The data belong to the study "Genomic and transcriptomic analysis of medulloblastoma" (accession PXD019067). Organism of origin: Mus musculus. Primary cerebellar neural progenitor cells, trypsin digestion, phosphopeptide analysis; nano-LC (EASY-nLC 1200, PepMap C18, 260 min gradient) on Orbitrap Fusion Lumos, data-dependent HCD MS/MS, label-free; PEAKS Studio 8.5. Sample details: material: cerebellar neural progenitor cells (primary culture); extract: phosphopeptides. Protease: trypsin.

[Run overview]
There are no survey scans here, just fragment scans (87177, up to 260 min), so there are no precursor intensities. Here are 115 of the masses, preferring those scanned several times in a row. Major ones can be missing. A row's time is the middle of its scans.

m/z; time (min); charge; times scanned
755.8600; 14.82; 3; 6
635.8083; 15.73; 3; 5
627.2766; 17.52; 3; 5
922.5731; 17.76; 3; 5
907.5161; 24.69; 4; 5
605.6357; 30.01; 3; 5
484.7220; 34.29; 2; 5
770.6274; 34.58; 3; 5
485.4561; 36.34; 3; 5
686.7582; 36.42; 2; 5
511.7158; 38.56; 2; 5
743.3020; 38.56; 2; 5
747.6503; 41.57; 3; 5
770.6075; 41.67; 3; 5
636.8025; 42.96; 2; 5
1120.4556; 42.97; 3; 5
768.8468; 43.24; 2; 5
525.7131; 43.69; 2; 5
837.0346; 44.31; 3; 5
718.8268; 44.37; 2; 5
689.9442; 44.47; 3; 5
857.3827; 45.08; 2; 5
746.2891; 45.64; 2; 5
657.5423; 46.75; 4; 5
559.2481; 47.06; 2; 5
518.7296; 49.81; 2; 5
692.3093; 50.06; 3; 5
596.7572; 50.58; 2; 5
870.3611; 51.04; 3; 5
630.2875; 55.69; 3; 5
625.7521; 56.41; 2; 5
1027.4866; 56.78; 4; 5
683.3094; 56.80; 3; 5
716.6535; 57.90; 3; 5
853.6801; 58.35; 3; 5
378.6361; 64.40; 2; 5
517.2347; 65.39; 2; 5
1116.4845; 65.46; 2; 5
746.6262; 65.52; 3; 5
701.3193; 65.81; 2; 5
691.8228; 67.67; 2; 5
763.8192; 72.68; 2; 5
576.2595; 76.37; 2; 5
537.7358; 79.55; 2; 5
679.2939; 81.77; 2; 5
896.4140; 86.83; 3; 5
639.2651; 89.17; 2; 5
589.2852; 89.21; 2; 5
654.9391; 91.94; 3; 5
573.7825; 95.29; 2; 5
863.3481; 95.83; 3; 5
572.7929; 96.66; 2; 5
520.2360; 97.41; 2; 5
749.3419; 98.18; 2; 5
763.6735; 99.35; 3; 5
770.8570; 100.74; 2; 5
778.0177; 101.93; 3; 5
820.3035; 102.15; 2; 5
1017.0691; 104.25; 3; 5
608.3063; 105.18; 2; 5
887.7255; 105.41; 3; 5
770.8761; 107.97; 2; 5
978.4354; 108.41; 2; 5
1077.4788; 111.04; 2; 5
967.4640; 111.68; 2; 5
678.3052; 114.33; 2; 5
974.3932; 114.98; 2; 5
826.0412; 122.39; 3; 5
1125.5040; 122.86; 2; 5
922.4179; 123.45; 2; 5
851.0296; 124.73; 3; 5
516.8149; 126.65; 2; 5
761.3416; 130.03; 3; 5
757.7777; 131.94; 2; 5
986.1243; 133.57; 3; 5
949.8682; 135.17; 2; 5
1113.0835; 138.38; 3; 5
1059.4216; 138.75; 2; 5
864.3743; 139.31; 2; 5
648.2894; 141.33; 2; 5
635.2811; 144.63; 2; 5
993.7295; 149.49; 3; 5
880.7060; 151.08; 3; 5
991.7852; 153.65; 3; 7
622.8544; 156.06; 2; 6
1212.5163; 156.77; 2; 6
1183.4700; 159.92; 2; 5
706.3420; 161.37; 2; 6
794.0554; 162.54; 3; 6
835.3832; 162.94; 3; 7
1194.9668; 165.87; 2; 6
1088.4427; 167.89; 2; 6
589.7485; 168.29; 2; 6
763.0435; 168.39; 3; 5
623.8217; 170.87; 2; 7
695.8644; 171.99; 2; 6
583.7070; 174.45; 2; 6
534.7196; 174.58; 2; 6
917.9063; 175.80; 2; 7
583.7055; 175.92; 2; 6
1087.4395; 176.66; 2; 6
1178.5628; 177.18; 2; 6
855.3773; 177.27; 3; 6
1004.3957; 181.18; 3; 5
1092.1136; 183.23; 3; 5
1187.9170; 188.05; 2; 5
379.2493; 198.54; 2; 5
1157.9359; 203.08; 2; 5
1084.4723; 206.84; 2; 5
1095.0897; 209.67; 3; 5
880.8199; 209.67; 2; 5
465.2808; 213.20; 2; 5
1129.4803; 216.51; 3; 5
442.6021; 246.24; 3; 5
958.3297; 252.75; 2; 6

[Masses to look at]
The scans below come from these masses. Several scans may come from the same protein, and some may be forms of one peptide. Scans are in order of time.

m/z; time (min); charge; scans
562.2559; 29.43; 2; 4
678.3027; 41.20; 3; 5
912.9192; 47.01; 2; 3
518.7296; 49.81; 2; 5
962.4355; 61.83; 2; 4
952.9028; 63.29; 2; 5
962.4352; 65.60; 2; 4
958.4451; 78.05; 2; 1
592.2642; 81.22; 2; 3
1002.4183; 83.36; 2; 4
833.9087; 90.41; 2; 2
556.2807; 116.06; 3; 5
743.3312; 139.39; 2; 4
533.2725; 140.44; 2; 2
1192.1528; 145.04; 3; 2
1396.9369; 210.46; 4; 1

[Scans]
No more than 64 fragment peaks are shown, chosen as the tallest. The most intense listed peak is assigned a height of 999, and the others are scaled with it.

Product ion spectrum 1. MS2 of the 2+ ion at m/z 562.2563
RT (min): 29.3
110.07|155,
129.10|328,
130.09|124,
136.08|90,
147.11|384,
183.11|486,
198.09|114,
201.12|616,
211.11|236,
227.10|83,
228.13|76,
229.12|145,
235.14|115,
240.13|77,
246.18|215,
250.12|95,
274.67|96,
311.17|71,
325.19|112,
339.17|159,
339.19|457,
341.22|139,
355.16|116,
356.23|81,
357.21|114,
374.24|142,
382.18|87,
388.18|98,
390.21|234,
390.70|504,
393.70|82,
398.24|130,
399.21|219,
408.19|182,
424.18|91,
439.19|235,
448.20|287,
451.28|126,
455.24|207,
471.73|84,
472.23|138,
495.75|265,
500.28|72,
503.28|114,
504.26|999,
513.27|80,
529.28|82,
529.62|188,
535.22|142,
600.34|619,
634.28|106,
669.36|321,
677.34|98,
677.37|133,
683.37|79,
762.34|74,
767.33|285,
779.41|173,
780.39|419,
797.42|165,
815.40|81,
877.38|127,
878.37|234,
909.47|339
Fragment ions:
147.11 → y1
246.18 → y2
374.24 → y3
503.28 → y4
600.34 → y5
767.33 → y6
448.20 → y7^2
229.12 → b2
129.10 → y1-H2O
130.09 → y1-NH3
356.23 → y3-H2O
357.21 → y3-NH3
669.36 → y6-H3PO4
797.42 → y7-H3PO4
877.38 → y7-H2O
878.37 → y7-NH3
399.21 → y7-H3PO4^2
439.19 → y7-H2O^2
211.11 → b2-H2O
339.17 → b3-H2O
201.12 → a2
513.27 → p-H3PO4^2
355.16 → internal PEQ
ID: EVQS(ph)PEQVK
Assignment confidence: near certain, 99%
Protein: Bcl-2-associated transcription factor 1 (Bclaf1, Q8K019)

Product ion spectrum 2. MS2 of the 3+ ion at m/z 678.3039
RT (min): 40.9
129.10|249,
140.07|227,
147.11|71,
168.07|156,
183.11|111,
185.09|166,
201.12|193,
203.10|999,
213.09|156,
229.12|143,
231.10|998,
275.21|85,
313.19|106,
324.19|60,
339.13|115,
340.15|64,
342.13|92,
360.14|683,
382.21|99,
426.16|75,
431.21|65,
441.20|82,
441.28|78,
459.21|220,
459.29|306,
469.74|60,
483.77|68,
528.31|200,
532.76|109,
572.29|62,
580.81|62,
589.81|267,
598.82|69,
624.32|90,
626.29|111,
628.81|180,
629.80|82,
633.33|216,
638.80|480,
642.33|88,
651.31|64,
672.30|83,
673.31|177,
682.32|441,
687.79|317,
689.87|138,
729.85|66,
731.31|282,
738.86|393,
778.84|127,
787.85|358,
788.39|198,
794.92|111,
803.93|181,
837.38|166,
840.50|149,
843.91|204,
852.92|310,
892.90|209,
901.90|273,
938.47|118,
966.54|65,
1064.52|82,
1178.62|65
Fragment ions:
147.11 → y1
275.21 → y2
459.29 → y4
626.29 → y5
938.47 → y8
469.74 → y8^2
687.79 → y12^2
731.31 → y13^2
787.85 → y14^2
837.38 → y15^2
901.90 → y16^2
231.10 → b2
360.14 → b3
459.21 → b4
572.29 → b5
129.10 → y1-H2O
441.28 → y4-H2O
528.31 → y5-H3PO4
840.50 → y8-H3PO4
1064.52 → y10-H3PO4
532.76 → y10-H3PO4^2
638.80 → y12-H3PO4^2
682.32 → y13-H3PO4^2
738.86 → y14-H3PO4^2
778.84 → y14-H2O^2
788.39 → y15-H3PO4^2
852.92 → y16-H3PO4^2
892.90 → y16-H2O^2
213.09 → b2-H2O
342.13 → b3-H2O
441.20 → b4-H2O
203.10 → a2
431.21 → a4
672.30 → p-H2O^3
183.11 → internal LS-H2O
185.09 → internal SP
201.12 → internal LS
229.12 → internal EV
313.19 → internal PSK
ID: TEEVLSPDGS(ph)PSKS(ph)PSKK
Assignment confidence: very likely, 95%
Protein: Gamma-adducin (Add3, Q9QYB5)

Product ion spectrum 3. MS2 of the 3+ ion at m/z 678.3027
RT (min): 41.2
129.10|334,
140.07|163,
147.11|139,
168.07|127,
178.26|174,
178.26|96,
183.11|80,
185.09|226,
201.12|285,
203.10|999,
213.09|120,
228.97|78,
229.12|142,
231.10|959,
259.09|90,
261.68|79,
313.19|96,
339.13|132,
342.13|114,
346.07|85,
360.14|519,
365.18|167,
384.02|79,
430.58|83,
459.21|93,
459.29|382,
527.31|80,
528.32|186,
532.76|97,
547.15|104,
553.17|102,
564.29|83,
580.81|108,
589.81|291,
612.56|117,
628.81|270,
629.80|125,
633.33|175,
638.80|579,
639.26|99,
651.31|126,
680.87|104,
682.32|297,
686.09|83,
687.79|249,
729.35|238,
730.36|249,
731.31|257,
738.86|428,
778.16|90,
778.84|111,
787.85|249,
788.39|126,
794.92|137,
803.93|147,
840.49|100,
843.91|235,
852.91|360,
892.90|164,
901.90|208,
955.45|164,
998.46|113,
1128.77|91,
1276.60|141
Same precursor as scan 2 and at about the same time. The peaks in common include that scan's b3, b4, y1, y4, y12^2, y13^2, y14^2 and y16^2.
Fragment ions:
147.11 → y1
459.29 → y4
639.26 → y11^2
687.79 → y12^2
731.31 → y13^2
787.85 → y14^2
901.90 → y16^2
231.10 → b2
360.14 → b3
459.21 → b4
129.10 → y1-H2O
528.32 → y5-H3PO4
840.49 → y8-H3PO4
532.76 → y10-H3PO4^2
1276.60 → y12-H3PO4
638.80 → y12-H3PO4^2
682.32 → y13-H3PO4^2
738.86 → y14-H3PO4^2
778.84 → y14-H2O^2
788.39 → y15-H3PO4^2
852.91 → y16-H3PO4^2
892.90 → y16-H2O^2
213.09 → b2-H2O
342.13 → b3-H2O
203.10 → a2
183.11 → internal LS-H2O
185.09 → internal SP
201.12 → internal LS
229.12 → internal EV
259.09 → internal EE
313.19 → internal PSK
ID: TEEVLSPDGS(ph)PSKS(ph)PSKK
Assignment confidence: very likely, 95%
Protein: Gamma-adducin (Add3, Q9QYB5)

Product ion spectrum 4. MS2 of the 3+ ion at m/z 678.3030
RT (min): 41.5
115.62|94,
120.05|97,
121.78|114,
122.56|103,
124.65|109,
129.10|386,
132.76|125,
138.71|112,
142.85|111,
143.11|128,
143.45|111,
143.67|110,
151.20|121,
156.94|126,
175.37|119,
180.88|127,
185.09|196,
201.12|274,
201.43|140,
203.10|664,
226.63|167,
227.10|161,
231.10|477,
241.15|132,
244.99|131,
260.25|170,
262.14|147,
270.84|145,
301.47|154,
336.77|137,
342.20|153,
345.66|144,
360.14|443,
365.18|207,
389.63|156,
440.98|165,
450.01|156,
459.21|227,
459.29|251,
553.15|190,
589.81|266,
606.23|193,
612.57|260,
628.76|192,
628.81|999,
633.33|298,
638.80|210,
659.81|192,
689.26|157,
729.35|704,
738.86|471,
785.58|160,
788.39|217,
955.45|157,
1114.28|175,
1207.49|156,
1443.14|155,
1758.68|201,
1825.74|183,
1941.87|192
Fragment ions:
459.29 → y4
231.10 → b2
360.14 → b3
459.21 → b4
1758.68 → b16
129.10 → y1-H2O
638.80 → y12-H3PO4^2
738.86 → y14-H3PO4^2
788.39 → y15-H3PO4^2
203.10 → a2
342.20 → internal EVL
ID: TEEVLSPDGS(ph)PSKS(ph)PSKK
Assignment confidence: toss-up, 40%
Close rivals: TEEVLSPDGSPS(ph)KS(ph)PSKK, long shot, 35%; TEEVLSPDGS(ph)PS(ph)KSPSKK, long shot, 10%; something else, long shot, 15%
The site of the modification is ambiguous.
Protein: Gamma-adducin (Add3, Q9QYB5)

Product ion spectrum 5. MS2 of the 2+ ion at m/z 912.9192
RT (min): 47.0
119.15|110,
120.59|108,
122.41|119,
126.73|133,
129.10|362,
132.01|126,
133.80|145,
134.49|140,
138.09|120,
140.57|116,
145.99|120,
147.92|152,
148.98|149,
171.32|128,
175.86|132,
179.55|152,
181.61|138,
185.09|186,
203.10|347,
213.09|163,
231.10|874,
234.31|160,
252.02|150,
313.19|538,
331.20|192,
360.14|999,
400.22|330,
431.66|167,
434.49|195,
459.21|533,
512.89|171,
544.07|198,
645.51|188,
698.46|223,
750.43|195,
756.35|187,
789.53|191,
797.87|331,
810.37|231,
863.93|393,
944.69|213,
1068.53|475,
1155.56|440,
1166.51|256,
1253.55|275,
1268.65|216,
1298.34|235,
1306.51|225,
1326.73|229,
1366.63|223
Relative to scan 3, this peptide measures about 208.06 Da lighter. Recurring here: that scan's b2, b3 and b4. Shifted by that mass, divided by the ion's charge: scan 3's y16^2 to 797.87 (y15^2 here).
Fragment ions:
331.20 → y3
810.37 → y7
1166.51 → y11
1253.55 → y12
1366.63 → y13
797.87 → y15^2
231.10 → b2
360.14 → b3
459.21 → b4
129.10 → y1-H2O
313.19 → y3-H2O
400.22 → y4-H3PO4
1068.53 → y11-H3PO4
1155.56 → y12-H3PO4
1268.65 → y13-H3PO4
213.09 → b2-H2O
203.10 → a2
863.93 → p-H3PO4^2
185.09 → internal SP
ID: TEEVLSPDGSPSKS(ph)PSK
Assignment confidence: very likely, 85%
Close rivals: TEEVLSPDGSPSKSPS(ph)K, long shot, 10%
The site of the modification is ambiguous.
Protein: Gamma-adducin (Add3, Q9QYB5)

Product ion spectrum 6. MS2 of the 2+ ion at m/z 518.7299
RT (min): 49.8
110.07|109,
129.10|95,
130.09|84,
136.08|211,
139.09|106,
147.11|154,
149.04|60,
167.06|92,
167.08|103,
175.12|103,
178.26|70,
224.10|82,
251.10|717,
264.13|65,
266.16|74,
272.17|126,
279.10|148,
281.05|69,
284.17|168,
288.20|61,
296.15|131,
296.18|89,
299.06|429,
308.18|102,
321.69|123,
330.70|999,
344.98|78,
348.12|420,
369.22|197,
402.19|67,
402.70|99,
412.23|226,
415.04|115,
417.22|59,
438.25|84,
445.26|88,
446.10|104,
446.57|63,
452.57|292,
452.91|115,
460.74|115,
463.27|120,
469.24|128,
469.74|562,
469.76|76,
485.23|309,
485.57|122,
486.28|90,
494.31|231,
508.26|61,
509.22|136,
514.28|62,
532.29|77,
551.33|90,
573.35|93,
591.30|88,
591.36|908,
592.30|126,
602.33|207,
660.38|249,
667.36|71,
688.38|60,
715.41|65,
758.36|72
Fragment ions:
147.11 → y1
284.17 → y2
494.31 → y4
591.36 → y5
296.18 → y5^2
758.36 → y6
279.10 → b2
446.10 → b3
129.10 → y1-H2O
130.09 → y1-NH3
266.16 → y2-H2O
660.38 → y6-H3PO4
330.70 → y6-H3PO4^2
412.23 → y7-H3PO4^2
348.12 → b3-H3PO4
251.10 → a2
469.74 → p-H3PO4^2
445.26 → internal PPLH
110.07 → H immonium
136.08 → Y immonium
ID: DYS(ph)PPLHK
Assignment confidence: near certain, 99%
Protein: Bcl-2-associated transcription factor 1 (Bclaf1, Q8K019)

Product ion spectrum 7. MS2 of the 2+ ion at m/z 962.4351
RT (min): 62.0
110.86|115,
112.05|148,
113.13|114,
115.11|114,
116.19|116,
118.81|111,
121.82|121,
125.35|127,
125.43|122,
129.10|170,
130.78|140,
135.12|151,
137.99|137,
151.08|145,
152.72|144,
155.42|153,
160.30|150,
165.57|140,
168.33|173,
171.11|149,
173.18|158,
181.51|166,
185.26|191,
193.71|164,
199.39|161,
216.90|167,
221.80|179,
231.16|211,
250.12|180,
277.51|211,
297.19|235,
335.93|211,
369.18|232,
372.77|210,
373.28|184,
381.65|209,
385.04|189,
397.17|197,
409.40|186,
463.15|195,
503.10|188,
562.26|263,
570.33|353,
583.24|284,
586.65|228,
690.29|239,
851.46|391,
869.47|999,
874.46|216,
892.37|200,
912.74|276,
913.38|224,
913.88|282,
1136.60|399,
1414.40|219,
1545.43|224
Fragment ions:
690.29 → y7
297.19 → b3
570.33 → b6
869.47 → b9
851.46 → b9-H2O
1136.60 → b12-H3PO4
ID: KPASVSPTTPTS(ph)PTEGEAS
Assignment confidence: toss-up, 40%
Close rivals: KPASVSPTTPT(ph)SPTEGEAS, long shot, 20%; something else, toss-up, 40%
The site of the modification is ambiguous.
Protein: Cytoplasmic dynein 1 light intermediate chain 1 (Dync1li1, Q8R1Q8), if the peptide is right

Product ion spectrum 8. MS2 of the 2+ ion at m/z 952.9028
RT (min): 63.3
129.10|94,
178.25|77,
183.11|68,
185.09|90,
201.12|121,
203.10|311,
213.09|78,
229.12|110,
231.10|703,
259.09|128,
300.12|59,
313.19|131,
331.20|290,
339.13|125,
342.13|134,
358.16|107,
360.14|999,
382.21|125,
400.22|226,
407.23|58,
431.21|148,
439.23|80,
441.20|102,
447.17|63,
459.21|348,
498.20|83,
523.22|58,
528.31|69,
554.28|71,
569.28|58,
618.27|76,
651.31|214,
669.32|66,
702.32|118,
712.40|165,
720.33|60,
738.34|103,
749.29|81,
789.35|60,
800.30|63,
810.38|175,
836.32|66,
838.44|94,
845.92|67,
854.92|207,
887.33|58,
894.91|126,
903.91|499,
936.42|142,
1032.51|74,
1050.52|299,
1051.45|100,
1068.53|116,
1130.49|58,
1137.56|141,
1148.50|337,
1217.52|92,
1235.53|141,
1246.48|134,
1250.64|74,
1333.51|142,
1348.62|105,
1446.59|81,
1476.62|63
Against scan 5, this peptide measures about 79.97 Da heavier. Shared peaks include scan 5's b2, b3, b4, y3 and y7. Shifted by that mass: that scan's y11 to 1246.48, y12 to 1333.51, y13 to 1446.59.
Fragment ions:
331.20 → y3
498.20 → y4
810.38 → y7
1246.48 → y11
1333.51 → y12
1446.59 → y13
231.10 → b2
360.14 → b3
459.21 → b4
129.10 → y1-H2O
313.19 → y3-H2O
400.22 → y4-H3PO4
528.31 → y5-H3PO4
712.40 → y7-H3PO4
936.42 → y9-H3PO4
1051.45 → y10-H3PO4
1148.50 → y11-H3PO4
1235.53 → y12-H3PO4
618.27 → y12-H3PO4^2
1348.62 → y13-H3PO4
213.09 → b2-H2O
342.13 → b3-H2O
441.20 → b4-H2O
554.28 → b5-H2O
1476.62 → b14-H3PO4
203.10 → a2
431.21 → a4
903.91 → p-H3PO4^2
183.11 → internal LS-H2O
185.09 → internal SP
201.12 → internal LS
229.12 → internal EV
259.09 → internal EE
300.12 → internal SPD
358.16 → internal EEV
ID: TEEVLSPDGS(ph)PSKS(ph)PSK
Assignment confidence: near certain, 98%
Protein: Gamma-adducin (Add3, Q9QYB5)

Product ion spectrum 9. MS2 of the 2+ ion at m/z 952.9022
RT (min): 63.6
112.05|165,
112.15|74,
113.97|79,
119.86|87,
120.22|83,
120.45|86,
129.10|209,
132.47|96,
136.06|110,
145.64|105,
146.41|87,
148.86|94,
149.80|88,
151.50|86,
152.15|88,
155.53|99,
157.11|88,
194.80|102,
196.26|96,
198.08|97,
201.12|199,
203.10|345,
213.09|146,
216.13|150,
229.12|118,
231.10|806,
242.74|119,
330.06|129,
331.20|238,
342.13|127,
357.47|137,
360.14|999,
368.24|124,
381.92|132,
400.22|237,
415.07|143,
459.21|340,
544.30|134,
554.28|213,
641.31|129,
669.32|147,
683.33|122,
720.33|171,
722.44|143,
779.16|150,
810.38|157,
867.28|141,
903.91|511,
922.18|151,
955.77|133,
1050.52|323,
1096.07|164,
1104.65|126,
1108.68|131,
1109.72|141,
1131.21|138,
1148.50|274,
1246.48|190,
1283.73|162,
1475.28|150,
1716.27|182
Same precursor as scan 8 and at about the same time. The peaks in common include scan 8's b2, b3, b4, y3, y7 and y11.
Fragment ions:
331.20 → y3
810.38 → y7
1246.48 → y11
231.10 → b2
360.14 → b3
459.21 → b4
129.10 → y1-H2O
216.13 → y2-H2O
400.22 → y4-H3PO4
1148.50 → y11-H3PO4
213.09 → b2-H2O
342.13 → b3-H2O
554.28 → b5-H2O
641.31 → b6-H2O
203.10 → a2
903.91 → p-H3PO4^2
201.12 → internal LS
229.12 → internal EV
ID: TEEVLSPDGS(ph)PSKS(ph)PSK
Assignment confidence: very likely, 85%
Close rivals: something else, long shot, 15%
Protein: Gamma-adducin (Add3, Q9QYB5)

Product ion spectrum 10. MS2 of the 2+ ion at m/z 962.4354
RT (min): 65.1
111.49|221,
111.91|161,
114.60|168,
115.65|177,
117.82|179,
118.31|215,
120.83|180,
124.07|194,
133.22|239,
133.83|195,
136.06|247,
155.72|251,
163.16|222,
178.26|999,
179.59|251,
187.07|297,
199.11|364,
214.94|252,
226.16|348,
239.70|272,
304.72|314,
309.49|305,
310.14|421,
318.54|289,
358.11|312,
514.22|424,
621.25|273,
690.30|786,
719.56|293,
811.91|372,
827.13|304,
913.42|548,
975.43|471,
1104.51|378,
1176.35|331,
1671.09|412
Fragment ions:
690.30 → y7
975.43 → y10
226.16 → b2
ID: KPASVS(ph)PTTPTSPTEGEAS
Assignment confidence: long shot, 30%
Close rivals: KPASVSPTT(ph)PTSPTEGEAS, long shot, 15%; KPAS(ph)VSPTTPTSPTEGEAS, long shot, 5%; something else, toss-up, 50%
The site of the modification is ambiguous.
Protein: Cytoplasmic dynein 1 light intermediate chain 1 (Dync1li1, Q8R1Q8), if the peptide is right

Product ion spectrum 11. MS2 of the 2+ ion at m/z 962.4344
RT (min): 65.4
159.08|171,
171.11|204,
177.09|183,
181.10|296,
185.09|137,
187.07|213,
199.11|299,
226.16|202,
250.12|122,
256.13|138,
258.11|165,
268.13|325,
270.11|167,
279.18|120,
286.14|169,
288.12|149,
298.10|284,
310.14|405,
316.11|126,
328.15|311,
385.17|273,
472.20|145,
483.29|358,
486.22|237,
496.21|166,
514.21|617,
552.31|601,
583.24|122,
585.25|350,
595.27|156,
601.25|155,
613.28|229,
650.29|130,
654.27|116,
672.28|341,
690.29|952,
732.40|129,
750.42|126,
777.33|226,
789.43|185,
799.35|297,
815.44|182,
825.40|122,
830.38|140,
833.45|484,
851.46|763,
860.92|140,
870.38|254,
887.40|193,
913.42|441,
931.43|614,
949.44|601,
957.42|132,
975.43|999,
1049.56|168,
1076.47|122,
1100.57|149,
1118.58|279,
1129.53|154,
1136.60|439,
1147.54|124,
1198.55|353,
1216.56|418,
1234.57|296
Fragment ions:
177.09 → y2
690.29 → y7
777.33 → y8
975.43 → y10
1076.47 → y11
226.16 → b2
483.29 → b5
650.29 → b6
949.44 → b9
1147.54 → b11
1234.57 → b12
159.08 → y2-H2O
288.12 → y3-H2O
672.28 → y7-H2O
957.42 → y10-H2O
279.18 → b3-H2O
552.31 → b6-H3PO4
750.42 → b8-H3PO4
830.38 → b8-H2O
851.46 → b9-H3PO4
931.43 → b9-H2O
1049.56 → b11-H3PO4
1129.53 → b11-H2O
1136.60 → b12-H3PO4
1216.56 → b12-H2O
825.40 → b17-H3PO4^2
860.92 → b18-H3PO4^2
171.11 → internal PT-CO
181.10 → internal PT-H2O
185.09 → internal SP
187.07 → internal EG
199.11 → internal PT
256.13 → internal PAS
258.11 → internal GEA
268.13 → internal PTS-H2O
286.14 → internal PTS
298.10 → internal EGE-H2O
310.14 → internal PTE-H2O
316.11 → internal EGE
328.15 → internal PTE
385.17 → internal PTEG
514.21 → internal PTEGE
585.25 → internal PTEGEA
613.28 → internal PTSPTE
ID: KPASVS(ph)PTTPTSPTEGEAS
Assignment confidence: near certain, 98%
Protein: Cytoplasmic dynein 1 light intermediate chain 1 (Dync1li1, Q8R1Q8)

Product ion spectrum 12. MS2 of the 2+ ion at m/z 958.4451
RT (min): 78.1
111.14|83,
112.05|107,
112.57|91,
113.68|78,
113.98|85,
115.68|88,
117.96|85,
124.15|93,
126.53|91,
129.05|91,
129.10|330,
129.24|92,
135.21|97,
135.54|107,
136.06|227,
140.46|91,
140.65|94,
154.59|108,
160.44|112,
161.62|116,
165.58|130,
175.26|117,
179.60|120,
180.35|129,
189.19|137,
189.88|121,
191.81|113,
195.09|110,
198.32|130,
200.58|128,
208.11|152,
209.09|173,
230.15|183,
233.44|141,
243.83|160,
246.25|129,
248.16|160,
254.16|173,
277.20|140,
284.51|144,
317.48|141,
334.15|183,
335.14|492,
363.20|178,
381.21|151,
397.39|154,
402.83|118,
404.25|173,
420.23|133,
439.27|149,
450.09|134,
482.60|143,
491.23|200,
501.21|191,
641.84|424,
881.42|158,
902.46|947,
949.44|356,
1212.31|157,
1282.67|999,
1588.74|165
Fragment ions:
248.16 → y2
404.25 → y4
902.46 → y9
1282.67 → y13
641.84 → y13^2
129.10 → y1-H2O
230.15 → y2-H2O
208.11 → b2-H2O
209.09 → b2-NH3
949.44 → p-H2O^2
381.21 → internal PPSV
ID: QPGS(ph)PSPPSVPESGQGVTK
Assignment confidence: toss-up, 45%
Close rivals: QPGSPS(ph)PPSVPESGQGVTK, long shot, 15%; something else, toss-up, 40%
The site of the modification is ambiguous.
Protein: Zinc finger protein 385A (Znf385a, Q8VD12), if the peptide is right

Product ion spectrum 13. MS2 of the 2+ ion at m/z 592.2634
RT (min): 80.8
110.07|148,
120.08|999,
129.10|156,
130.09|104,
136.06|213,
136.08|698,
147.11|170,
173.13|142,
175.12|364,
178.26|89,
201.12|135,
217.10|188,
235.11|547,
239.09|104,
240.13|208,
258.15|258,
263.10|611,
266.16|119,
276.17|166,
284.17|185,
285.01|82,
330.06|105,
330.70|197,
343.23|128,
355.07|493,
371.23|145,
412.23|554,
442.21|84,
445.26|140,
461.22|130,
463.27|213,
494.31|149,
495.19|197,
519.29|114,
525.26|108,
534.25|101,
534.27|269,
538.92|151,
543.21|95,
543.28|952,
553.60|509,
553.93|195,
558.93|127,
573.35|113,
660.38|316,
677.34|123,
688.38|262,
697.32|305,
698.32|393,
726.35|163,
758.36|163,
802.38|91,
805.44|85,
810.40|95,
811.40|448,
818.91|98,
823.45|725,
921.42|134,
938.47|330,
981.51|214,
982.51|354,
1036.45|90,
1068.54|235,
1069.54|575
Against scan 6, the neutral mass is about 147.07 Da heavier. The peaks in common include that scan's y1, y2, y4 and y6.
Fragment ions:
147.11 → y1
284.17 → y2
494.31 → y4
758.36 → y6
921.42 → y7
461.22 → y7^2
1036.45 → y8
263.10 → b2
129.10 → y1-H2O
130.09 → y1-NH3
266.16 → y2-H2O
660.38 → y6-H3PO4
330.70 → y6-H3PO4^2
823.45 → y7-H3PO4
412.23 → y7-H3PO4^2
938.47 → y8-H3PO4
495.19 → b4-H3PO4
802.38 → b7-H3PO4
235.11 → a2
543.28 → p-H3PO4^2
445.26 → internal PPLH
110.07 → H immonium
120.08 → F immonium
136.08 → Y immonium
ID: FDYS(ph)PPLHK
Assignment confidence: near certain, 99%
Protein: Bcl-2-associated transcription factor 1 (Bclaf1, Q8K019)

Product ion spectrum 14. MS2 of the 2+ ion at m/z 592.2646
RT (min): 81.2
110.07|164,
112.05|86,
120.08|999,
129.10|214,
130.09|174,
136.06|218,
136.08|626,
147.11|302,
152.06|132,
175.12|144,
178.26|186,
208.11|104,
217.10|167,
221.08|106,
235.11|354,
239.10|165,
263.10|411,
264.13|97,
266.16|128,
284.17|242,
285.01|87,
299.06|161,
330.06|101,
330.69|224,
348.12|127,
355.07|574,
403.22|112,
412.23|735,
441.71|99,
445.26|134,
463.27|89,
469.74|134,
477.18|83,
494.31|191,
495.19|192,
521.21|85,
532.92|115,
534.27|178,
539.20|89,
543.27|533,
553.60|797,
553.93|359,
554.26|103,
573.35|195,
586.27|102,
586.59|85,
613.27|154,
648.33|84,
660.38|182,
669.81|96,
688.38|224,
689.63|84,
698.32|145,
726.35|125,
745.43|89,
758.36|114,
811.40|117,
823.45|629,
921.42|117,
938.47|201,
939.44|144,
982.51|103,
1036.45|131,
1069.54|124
The same precursor as scan 13 and at about the same time. Shared peaks include scan 13's b2, y1, y2, y4, y6, y7 and y8.
Fragment ions:
147.11 → y1
284.17 → y2
494.31 → y4
758.36 → y6
921.42 → y7
1036.45 → y8
263.10 → b2
129.10 → y1-H2O
130.09 → y1-NH3
266.16 → y2-H2O
660.38 → y6-H3PO4
330.69 → y6-H3PO4^2
823.45 → y7-H3PO4
412.23 → y7-H3PO4^2
938.47 → y8-H3PO4
469.74 → y8-H3PO4^2
495.19 → b4-H3PO4
939.44 → b8-H3PO4
235.11 → a2
543.27 → p-H3PO4^2
445.26 → internal PPLH
110.07 → H immonium
120.08 → F immonium
136.08 → Y immonium
ID: FDYS(ph)PPLHK
Assignment confidence: near certain, 99%
Protein: Bcl-2-associated transcription factor 1 (Bclaf1, Q8K019)

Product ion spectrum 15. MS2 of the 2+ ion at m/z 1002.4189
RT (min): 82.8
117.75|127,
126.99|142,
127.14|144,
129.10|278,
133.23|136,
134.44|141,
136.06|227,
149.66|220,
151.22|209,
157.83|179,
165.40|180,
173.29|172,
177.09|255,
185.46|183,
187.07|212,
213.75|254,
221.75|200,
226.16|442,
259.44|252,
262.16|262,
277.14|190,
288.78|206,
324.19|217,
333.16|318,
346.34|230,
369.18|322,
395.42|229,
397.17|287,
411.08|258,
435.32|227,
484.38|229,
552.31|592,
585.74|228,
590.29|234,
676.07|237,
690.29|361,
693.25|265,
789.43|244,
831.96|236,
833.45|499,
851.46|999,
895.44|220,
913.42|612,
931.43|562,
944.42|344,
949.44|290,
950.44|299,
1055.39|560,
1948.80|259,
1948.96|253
Compared with scan 11, the neutral mass is about 79.97 Da heavier. Recurring here: that scan's b2, b9, y2 and y7. Moved by the same mass: scan 11's y10 to 1055.39.
Fragment ions:
177.09 → y2
690.29 → y7
1055.39 → y10
226.16 → b2
949.44 → b9
552.31 → b6-H3PO4
851.46 → b9-H3PO4
931.43 → b9-H2O
693.25 → internal PTS(ph)PTE
950.44 → b9 M+1
ID: KPASVS(ph)PTTPTS(ph)PTEGEAS
Assignment confidence: likely, 70%
Close rivals: KPAS(ph)VSPTTPTS(ph)PTEGEAS, long shot, 15%; something else, long shot, 15%
The site of the modification is ambiguous.
Protein: Cytoplasmic dynein 1 light intermediate chain 1 (Dync1li1, Q8R1Q8)

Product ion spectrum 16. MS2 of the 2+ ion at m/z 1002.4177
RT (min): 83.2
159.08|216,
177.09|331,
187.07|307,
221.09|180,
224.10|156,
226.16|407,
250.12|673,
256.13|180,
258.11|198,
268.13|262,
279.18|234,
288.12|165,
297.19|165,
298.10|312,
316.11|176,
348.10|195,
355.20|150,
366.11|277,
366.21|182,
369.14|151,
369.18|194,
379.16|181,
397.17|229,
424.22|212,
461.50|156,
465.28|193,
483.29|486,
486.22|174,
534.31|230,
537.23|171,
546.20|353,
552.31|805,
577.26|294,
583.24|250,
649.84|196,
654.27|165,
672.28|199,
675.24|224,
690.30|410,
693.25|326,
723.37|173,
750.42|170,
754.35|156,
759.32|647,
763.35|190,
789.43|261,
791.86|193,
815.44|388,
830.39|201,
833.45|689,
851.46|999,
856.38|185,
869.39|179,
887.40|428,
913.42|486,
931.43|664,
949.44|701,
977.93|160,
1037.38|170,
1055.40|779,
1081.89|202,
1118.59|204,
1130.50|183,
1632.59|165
Against scan 11, this peptide measures about 79.97 Da heavier. Recurring here: that scan's b2, b5, b9, y2 and y7. Shifted by that mass: that scan's y10 to 1055.40.
Fragment ions:
177.09 → y2
690.30 → y7
1055.40 → y10
226.16 → b2
297.19 → b3
483.29 → b5
949.44 → b9
159.08 → y2-H2O
288.12 → y3-H2O
672.28 → y7-H2O
759.32 → y8-H3PO4
1037.38 → y10-H2O
279.18 → b3-H2O
366.21 → b4-H2O
465.28 → b5-H2O
552.31 → b6-H3PO4
750.42 → b8-H3PO4
830.39 → b8-H2O
851.46 → b9-H3PO4
931.43 → b9-H2O
1130.50 → b11-NH3
187.07 → internal EG
256.13 → internal PAS
258.11 → internal GEA
298.10 → internal EGE-H2O
316.11 → internal EGE
348.10 → internal S(ph)PT-H2O
355.20 → internal PASV
366.11 → internal S(ph)PT
693.25 → internal PTS(ph)PTE
ID: KPASVS(ph)PTTPTS(ph)PTEGEAS
Assignment confidence: very likely, 95%
Protein: Cytoplasmic dynein 1 light intermediate chain 1 (Dync1li1, Q8R1Q8)

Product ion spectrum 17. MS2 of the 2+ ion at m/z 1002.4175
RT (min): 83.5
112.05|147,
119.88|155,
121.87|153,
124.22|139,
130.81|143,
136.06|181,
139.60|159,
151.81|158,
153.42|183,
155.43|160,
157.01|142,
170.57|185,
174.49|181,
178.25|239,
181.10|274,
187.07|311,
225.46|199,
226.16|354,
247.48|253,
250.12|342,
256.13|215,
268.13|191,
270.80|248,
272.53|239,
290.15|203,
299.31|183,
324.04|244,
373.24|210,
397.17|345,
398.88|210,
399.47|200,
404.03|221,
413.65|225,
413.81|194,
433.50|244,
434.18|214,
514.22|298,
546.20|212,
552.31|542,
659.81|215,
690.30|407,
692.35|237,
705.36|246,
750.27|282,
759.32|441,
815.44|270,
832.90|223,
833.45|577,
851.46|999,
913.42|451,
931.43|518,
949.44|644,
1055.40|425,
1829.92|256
Same precursor as scan 16 and at about the same time. Shared peaks include scan 16's b2, b9, y7 and y10.
Fragment ions:
690.30 → y7
1055.40 → y10
226.16 → b2
949.44 → b9
759.32 → y8-H3PO4
552.31 → b6-H3PO4
851.46 → b9-H3PO4
931.43 → b9-H2O
256.13 → internal PAS
514.22 → internal PTEGE
ID: KPASVS(ph)PTTPTS(ph)PTEGEAS
Assignment confidence: likely, 70%
Close rivals: KPAS(ph)VSPTTPTS(ph)PTEGEAS, long shot, 15%; something else, long shot, 15%
The site of the modification is ambiguous.
Protein: Cytoplasmic dynein 1 light intermediate chain 1 (Dync1li1, Q8R1Q8)

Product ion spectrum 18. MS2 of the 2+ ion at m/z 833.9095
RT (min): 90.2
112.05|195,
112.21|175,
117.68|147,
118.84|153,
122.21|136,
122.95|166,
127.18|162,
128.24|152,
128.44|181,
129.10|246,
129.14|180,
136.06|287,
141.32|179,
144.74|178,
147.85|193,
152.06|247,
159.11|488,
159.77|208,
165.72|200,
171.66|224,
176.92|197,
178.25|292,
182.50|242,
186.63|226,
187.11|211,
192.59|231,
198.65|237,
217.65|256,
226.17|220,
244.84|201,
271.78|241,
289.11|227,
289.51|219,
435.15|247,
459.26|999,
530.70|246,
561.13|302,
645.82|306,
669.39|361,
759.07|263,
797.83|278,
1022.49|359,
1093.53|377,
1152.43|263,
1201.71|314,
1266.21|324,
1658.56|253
Fragment ions:
459.26 → y5
669.39 → y7
1022.49 → y10
1093.53 → y11
187.11 → b2
129.10 → y1-H2O
159.11 → a2
289.11 → internal SSN
ID: SVSSNVASVS(ph)PIPAGSK
Assignment confidence: likely, 75%
Close rivals: SVSSNVAS(ph)VSPIPAGSK, long shot, 10%
The site of the modification is ambiguous.
Protein: Cytoplasmic dynein 1 light intermediate chain 1 (Dync1li1, Q8R1Q8)

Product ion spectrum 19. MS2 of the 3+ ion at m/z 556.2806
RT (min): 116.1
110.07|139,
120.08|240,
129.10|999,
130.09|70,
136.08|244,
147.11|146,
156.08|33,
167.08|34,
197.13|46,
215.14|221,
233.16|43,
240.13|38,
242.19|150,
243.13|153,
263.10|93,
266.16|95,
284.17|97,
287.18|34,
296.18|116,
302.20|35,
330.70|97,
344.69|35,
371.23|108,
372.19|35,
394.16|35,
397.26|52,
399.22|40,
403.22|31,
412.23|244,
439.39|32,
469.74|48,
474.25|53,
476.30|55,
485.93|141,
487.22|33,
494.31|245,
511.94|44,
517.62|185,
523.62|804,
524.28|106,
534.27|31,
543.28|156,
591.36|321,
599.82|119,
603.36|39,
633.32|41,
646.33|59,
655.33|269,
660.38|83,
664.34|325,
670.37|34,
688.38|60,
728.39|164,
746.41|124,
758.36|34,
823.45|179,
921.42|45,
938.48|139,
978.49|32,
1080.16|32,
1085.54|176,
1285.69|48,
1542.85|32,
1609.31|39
Compared with scan 14, the neutral mass is about 483.31 Da heavier. Recurring here: that scan's y1, y2, y4, y6 and y7. Moved by the same mass: that scan's b2 to 746.41 (b6 here).
Fragment ions:
147.11 → y1
284.17 → y2
397.26 → y3
494.31 → y4
591.36 → y5
296.18 → y5^2
758.36 → y6
921.42 → y7
242.19 → b2
371.23 → b3
746.41 → b6
129.10 → y1-H2O
130.09 → y1-NH3
266.16 → y2-H2O
476.30 → y4-H2O
660.38 → y6-H3PO4
330.70 → y6-H3PO4^2
823.45 → y7-H3PO4
412.23 → y7-H3PO4^2
938.48 → y8-H3PO4
469.74 → y8-H3PO4^2
1085.54 → y9-H3PO4
543.28 → y9-H3PO4^2
599.82 → y10-H3PO4^2
664.34 → y11-H3PO4^2
978.49 → b8-H3PO4
1285.69 → b11-H3PO4
523.62 → p-H3PO4^3
215.14 → internal EL-CO
243.13 → internal EL
263.10 → internal FD
110.07 → H immonium
120.08 → F immonium
136.08 → Y immonium
ID: LKELFDYS(ph)PPLHK
Assignment confidence: near certain, 99%
Protein: Bcl-2-associated transcription factor 1 (Bclaf1, Q8K019)

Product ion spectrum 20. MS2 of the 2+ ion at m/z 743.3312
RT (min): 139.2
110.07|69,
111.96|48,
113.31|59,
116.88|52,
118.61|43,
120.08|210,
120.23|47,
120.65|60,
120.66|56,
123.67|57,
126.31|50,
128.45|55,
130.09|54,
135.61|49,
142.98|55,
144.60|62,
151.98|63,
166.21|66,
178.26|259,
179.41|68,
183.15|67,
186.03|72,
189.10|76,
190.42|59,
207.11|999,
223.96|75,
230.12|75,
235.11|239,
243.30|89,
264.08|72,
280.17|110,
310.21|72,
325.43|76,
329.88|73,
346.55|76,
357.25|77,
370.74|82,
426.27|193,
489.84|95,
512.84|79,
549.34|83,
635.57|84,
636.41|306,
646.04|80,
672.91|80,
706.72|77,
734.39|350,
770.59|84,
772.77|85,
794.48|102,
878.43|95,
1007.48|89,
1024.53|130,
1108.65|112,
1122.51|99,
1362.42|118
Fragment ions:
357.25 → y3
734.39 → y6
1007.48 → y9
1122.51 → y10
235.11 → b2
130.09 → y1-NH3
426.27 → y4-H3PO4
636.41 → y6-H3PO4
794.48 → y8-H3PO4
1024.53 → y10-H3PO4
207.11 → a2
120.08 → F immonium
ID: SFEDDSAPLS(ph)PLK
Assignment confidence: near certain, 99%
Protein: Gamma-adducin (Add3, Q9QYB5)

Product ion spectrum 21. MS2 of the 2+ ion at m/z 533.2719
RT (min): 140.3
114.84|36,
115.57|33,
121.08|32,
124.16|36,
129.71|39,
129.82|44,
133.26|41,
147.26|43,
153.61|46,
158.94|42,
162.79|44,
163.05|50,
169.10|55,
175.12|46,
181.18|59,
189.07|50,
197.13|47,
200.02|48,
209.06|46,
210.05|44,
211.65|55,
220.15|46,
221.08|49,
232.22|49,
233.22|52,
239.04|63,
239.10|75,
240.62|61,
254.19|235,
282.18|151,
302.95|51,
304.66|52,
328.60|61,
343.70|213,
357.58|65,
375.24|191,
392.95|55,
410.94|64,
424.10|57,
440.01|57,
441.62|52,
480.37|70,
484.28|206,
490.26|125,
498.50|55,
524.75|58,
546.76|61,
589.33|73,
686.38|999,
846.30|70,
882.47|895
Fragment ions:
175.12 → y1
375.24 → y3
490.26 → y4
589.33 → y5
686.38 → y6
343.70 → y6^2
282.18 → b3-H3PO4
484.28 → p-H3PO4^2
ID: LS(ph)VPVDLSR
Assignment confidence: near certain, 99%
Protein: Protein FAM53C (Fam53c, Q8BXQ8)

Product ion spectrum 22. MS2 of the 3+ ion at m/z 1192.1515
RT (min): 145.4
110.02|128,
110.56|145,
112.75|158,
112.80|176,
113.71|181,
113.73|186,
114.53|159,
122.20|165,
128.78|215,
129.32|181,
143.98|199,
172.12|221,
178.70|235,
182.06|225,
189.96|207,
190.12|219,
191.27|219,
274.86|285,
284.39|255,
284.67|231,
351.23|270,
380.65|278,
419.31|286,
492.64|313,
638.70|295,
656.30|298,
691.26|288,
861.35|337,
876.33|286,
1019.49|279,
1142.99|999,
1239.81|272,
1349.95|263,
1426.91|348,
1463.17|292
Fragment ions: -
ID: no confident match

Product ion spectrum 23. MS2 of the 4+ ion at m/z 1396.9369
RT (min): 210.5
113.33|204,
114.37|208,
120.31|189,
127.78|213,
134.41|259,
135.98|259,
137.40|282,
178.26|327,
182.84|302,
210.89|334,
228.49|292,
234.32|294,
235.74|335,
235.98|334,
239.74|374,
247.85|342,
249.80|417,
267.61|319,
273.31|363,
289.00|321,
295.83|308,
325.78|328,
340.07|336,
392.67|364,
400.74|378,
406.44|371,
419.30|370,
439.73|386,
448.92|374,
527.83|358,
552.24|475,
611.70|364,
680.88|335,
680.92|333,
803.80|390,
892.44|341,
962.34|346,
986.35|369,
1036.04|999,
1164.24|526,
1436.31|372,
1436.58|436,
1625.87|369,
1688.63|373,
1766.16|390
Fragment ions: -
ID: unknown

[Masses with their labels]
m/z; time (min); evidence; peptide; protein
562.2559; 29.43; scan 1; EVQS(ph)PEQVK; Bclaf1
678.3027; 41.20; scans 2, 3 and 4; TEEVLSPDGS(ph)PSKS(ph)PSKK; Add3
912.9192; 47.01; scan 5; TEEVLSPDGSPSKS(ph)PSK (site uncertain); Add3
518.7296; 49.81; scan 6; DYS(ph)PPLHK; Bclaf1
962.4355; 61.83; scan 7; KPASVSPTTPTS(ph)PTEGEAS (only a guess); Dync1li1, if the peptide is right
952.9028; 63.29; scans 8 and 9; TEEVLSPDGS(ph)PSKS(ph)PSK; Add3
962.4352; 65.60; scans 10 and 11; KPASVS(ph)PTTPTSPTEGEAS; Dync1li1
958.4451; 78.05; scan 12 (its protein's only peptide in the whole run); QPGS(ph)PSPPSVPESGQGVTK (only a guess); Znf385a, if the peptide is right (rests on one peptide)
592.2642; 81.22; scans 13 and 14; FDYS(ph)PPLHK; Bclaf1
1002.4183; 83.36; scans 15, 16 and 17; KPASVS(ph)PTTPTS(ph)PTEGEAS; Dync1li1
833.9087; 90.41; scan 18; SVSSNVASVS(ph)PIPAGSK (site uncertain); Dync1li1
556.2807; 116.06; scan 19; LKELFDYS(ph)PPLHK; Bclaf1
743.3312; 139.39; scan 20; SFEDDSAPLS(ph)PLK; Add3
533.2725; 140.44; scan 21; LS(ph)VPVDLSR; Fam53c
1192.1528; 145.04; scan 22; unassigned; -
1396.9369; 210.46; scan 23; unassigned; -

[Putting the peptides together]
- Scans 1, 6, 13, 14 and 19: 4 peptides of Bcl-2-associated transcription factor 1 (Bclaf1, Q8K019). These scans cover residues 491-499 and 503-515 of its 919 residues.
- Scans 2, 3, 4, 5, 8, 9 and 20: 3 peptides of Gamma-adducin (Add3, Q9QYB5). These scans cover residues 414-426 and 668-685 of its 706 residues.
- Scans 11, 15, 16, 17 and 18: 2 peptides of Cytoplasmic dynein 1 light intermediate chain 1 (Dync1li1, Q8R1Q8). These scans cover residues 412-428 and 505-523 of its 523 residues. Scans 7 and 10 may belong here too.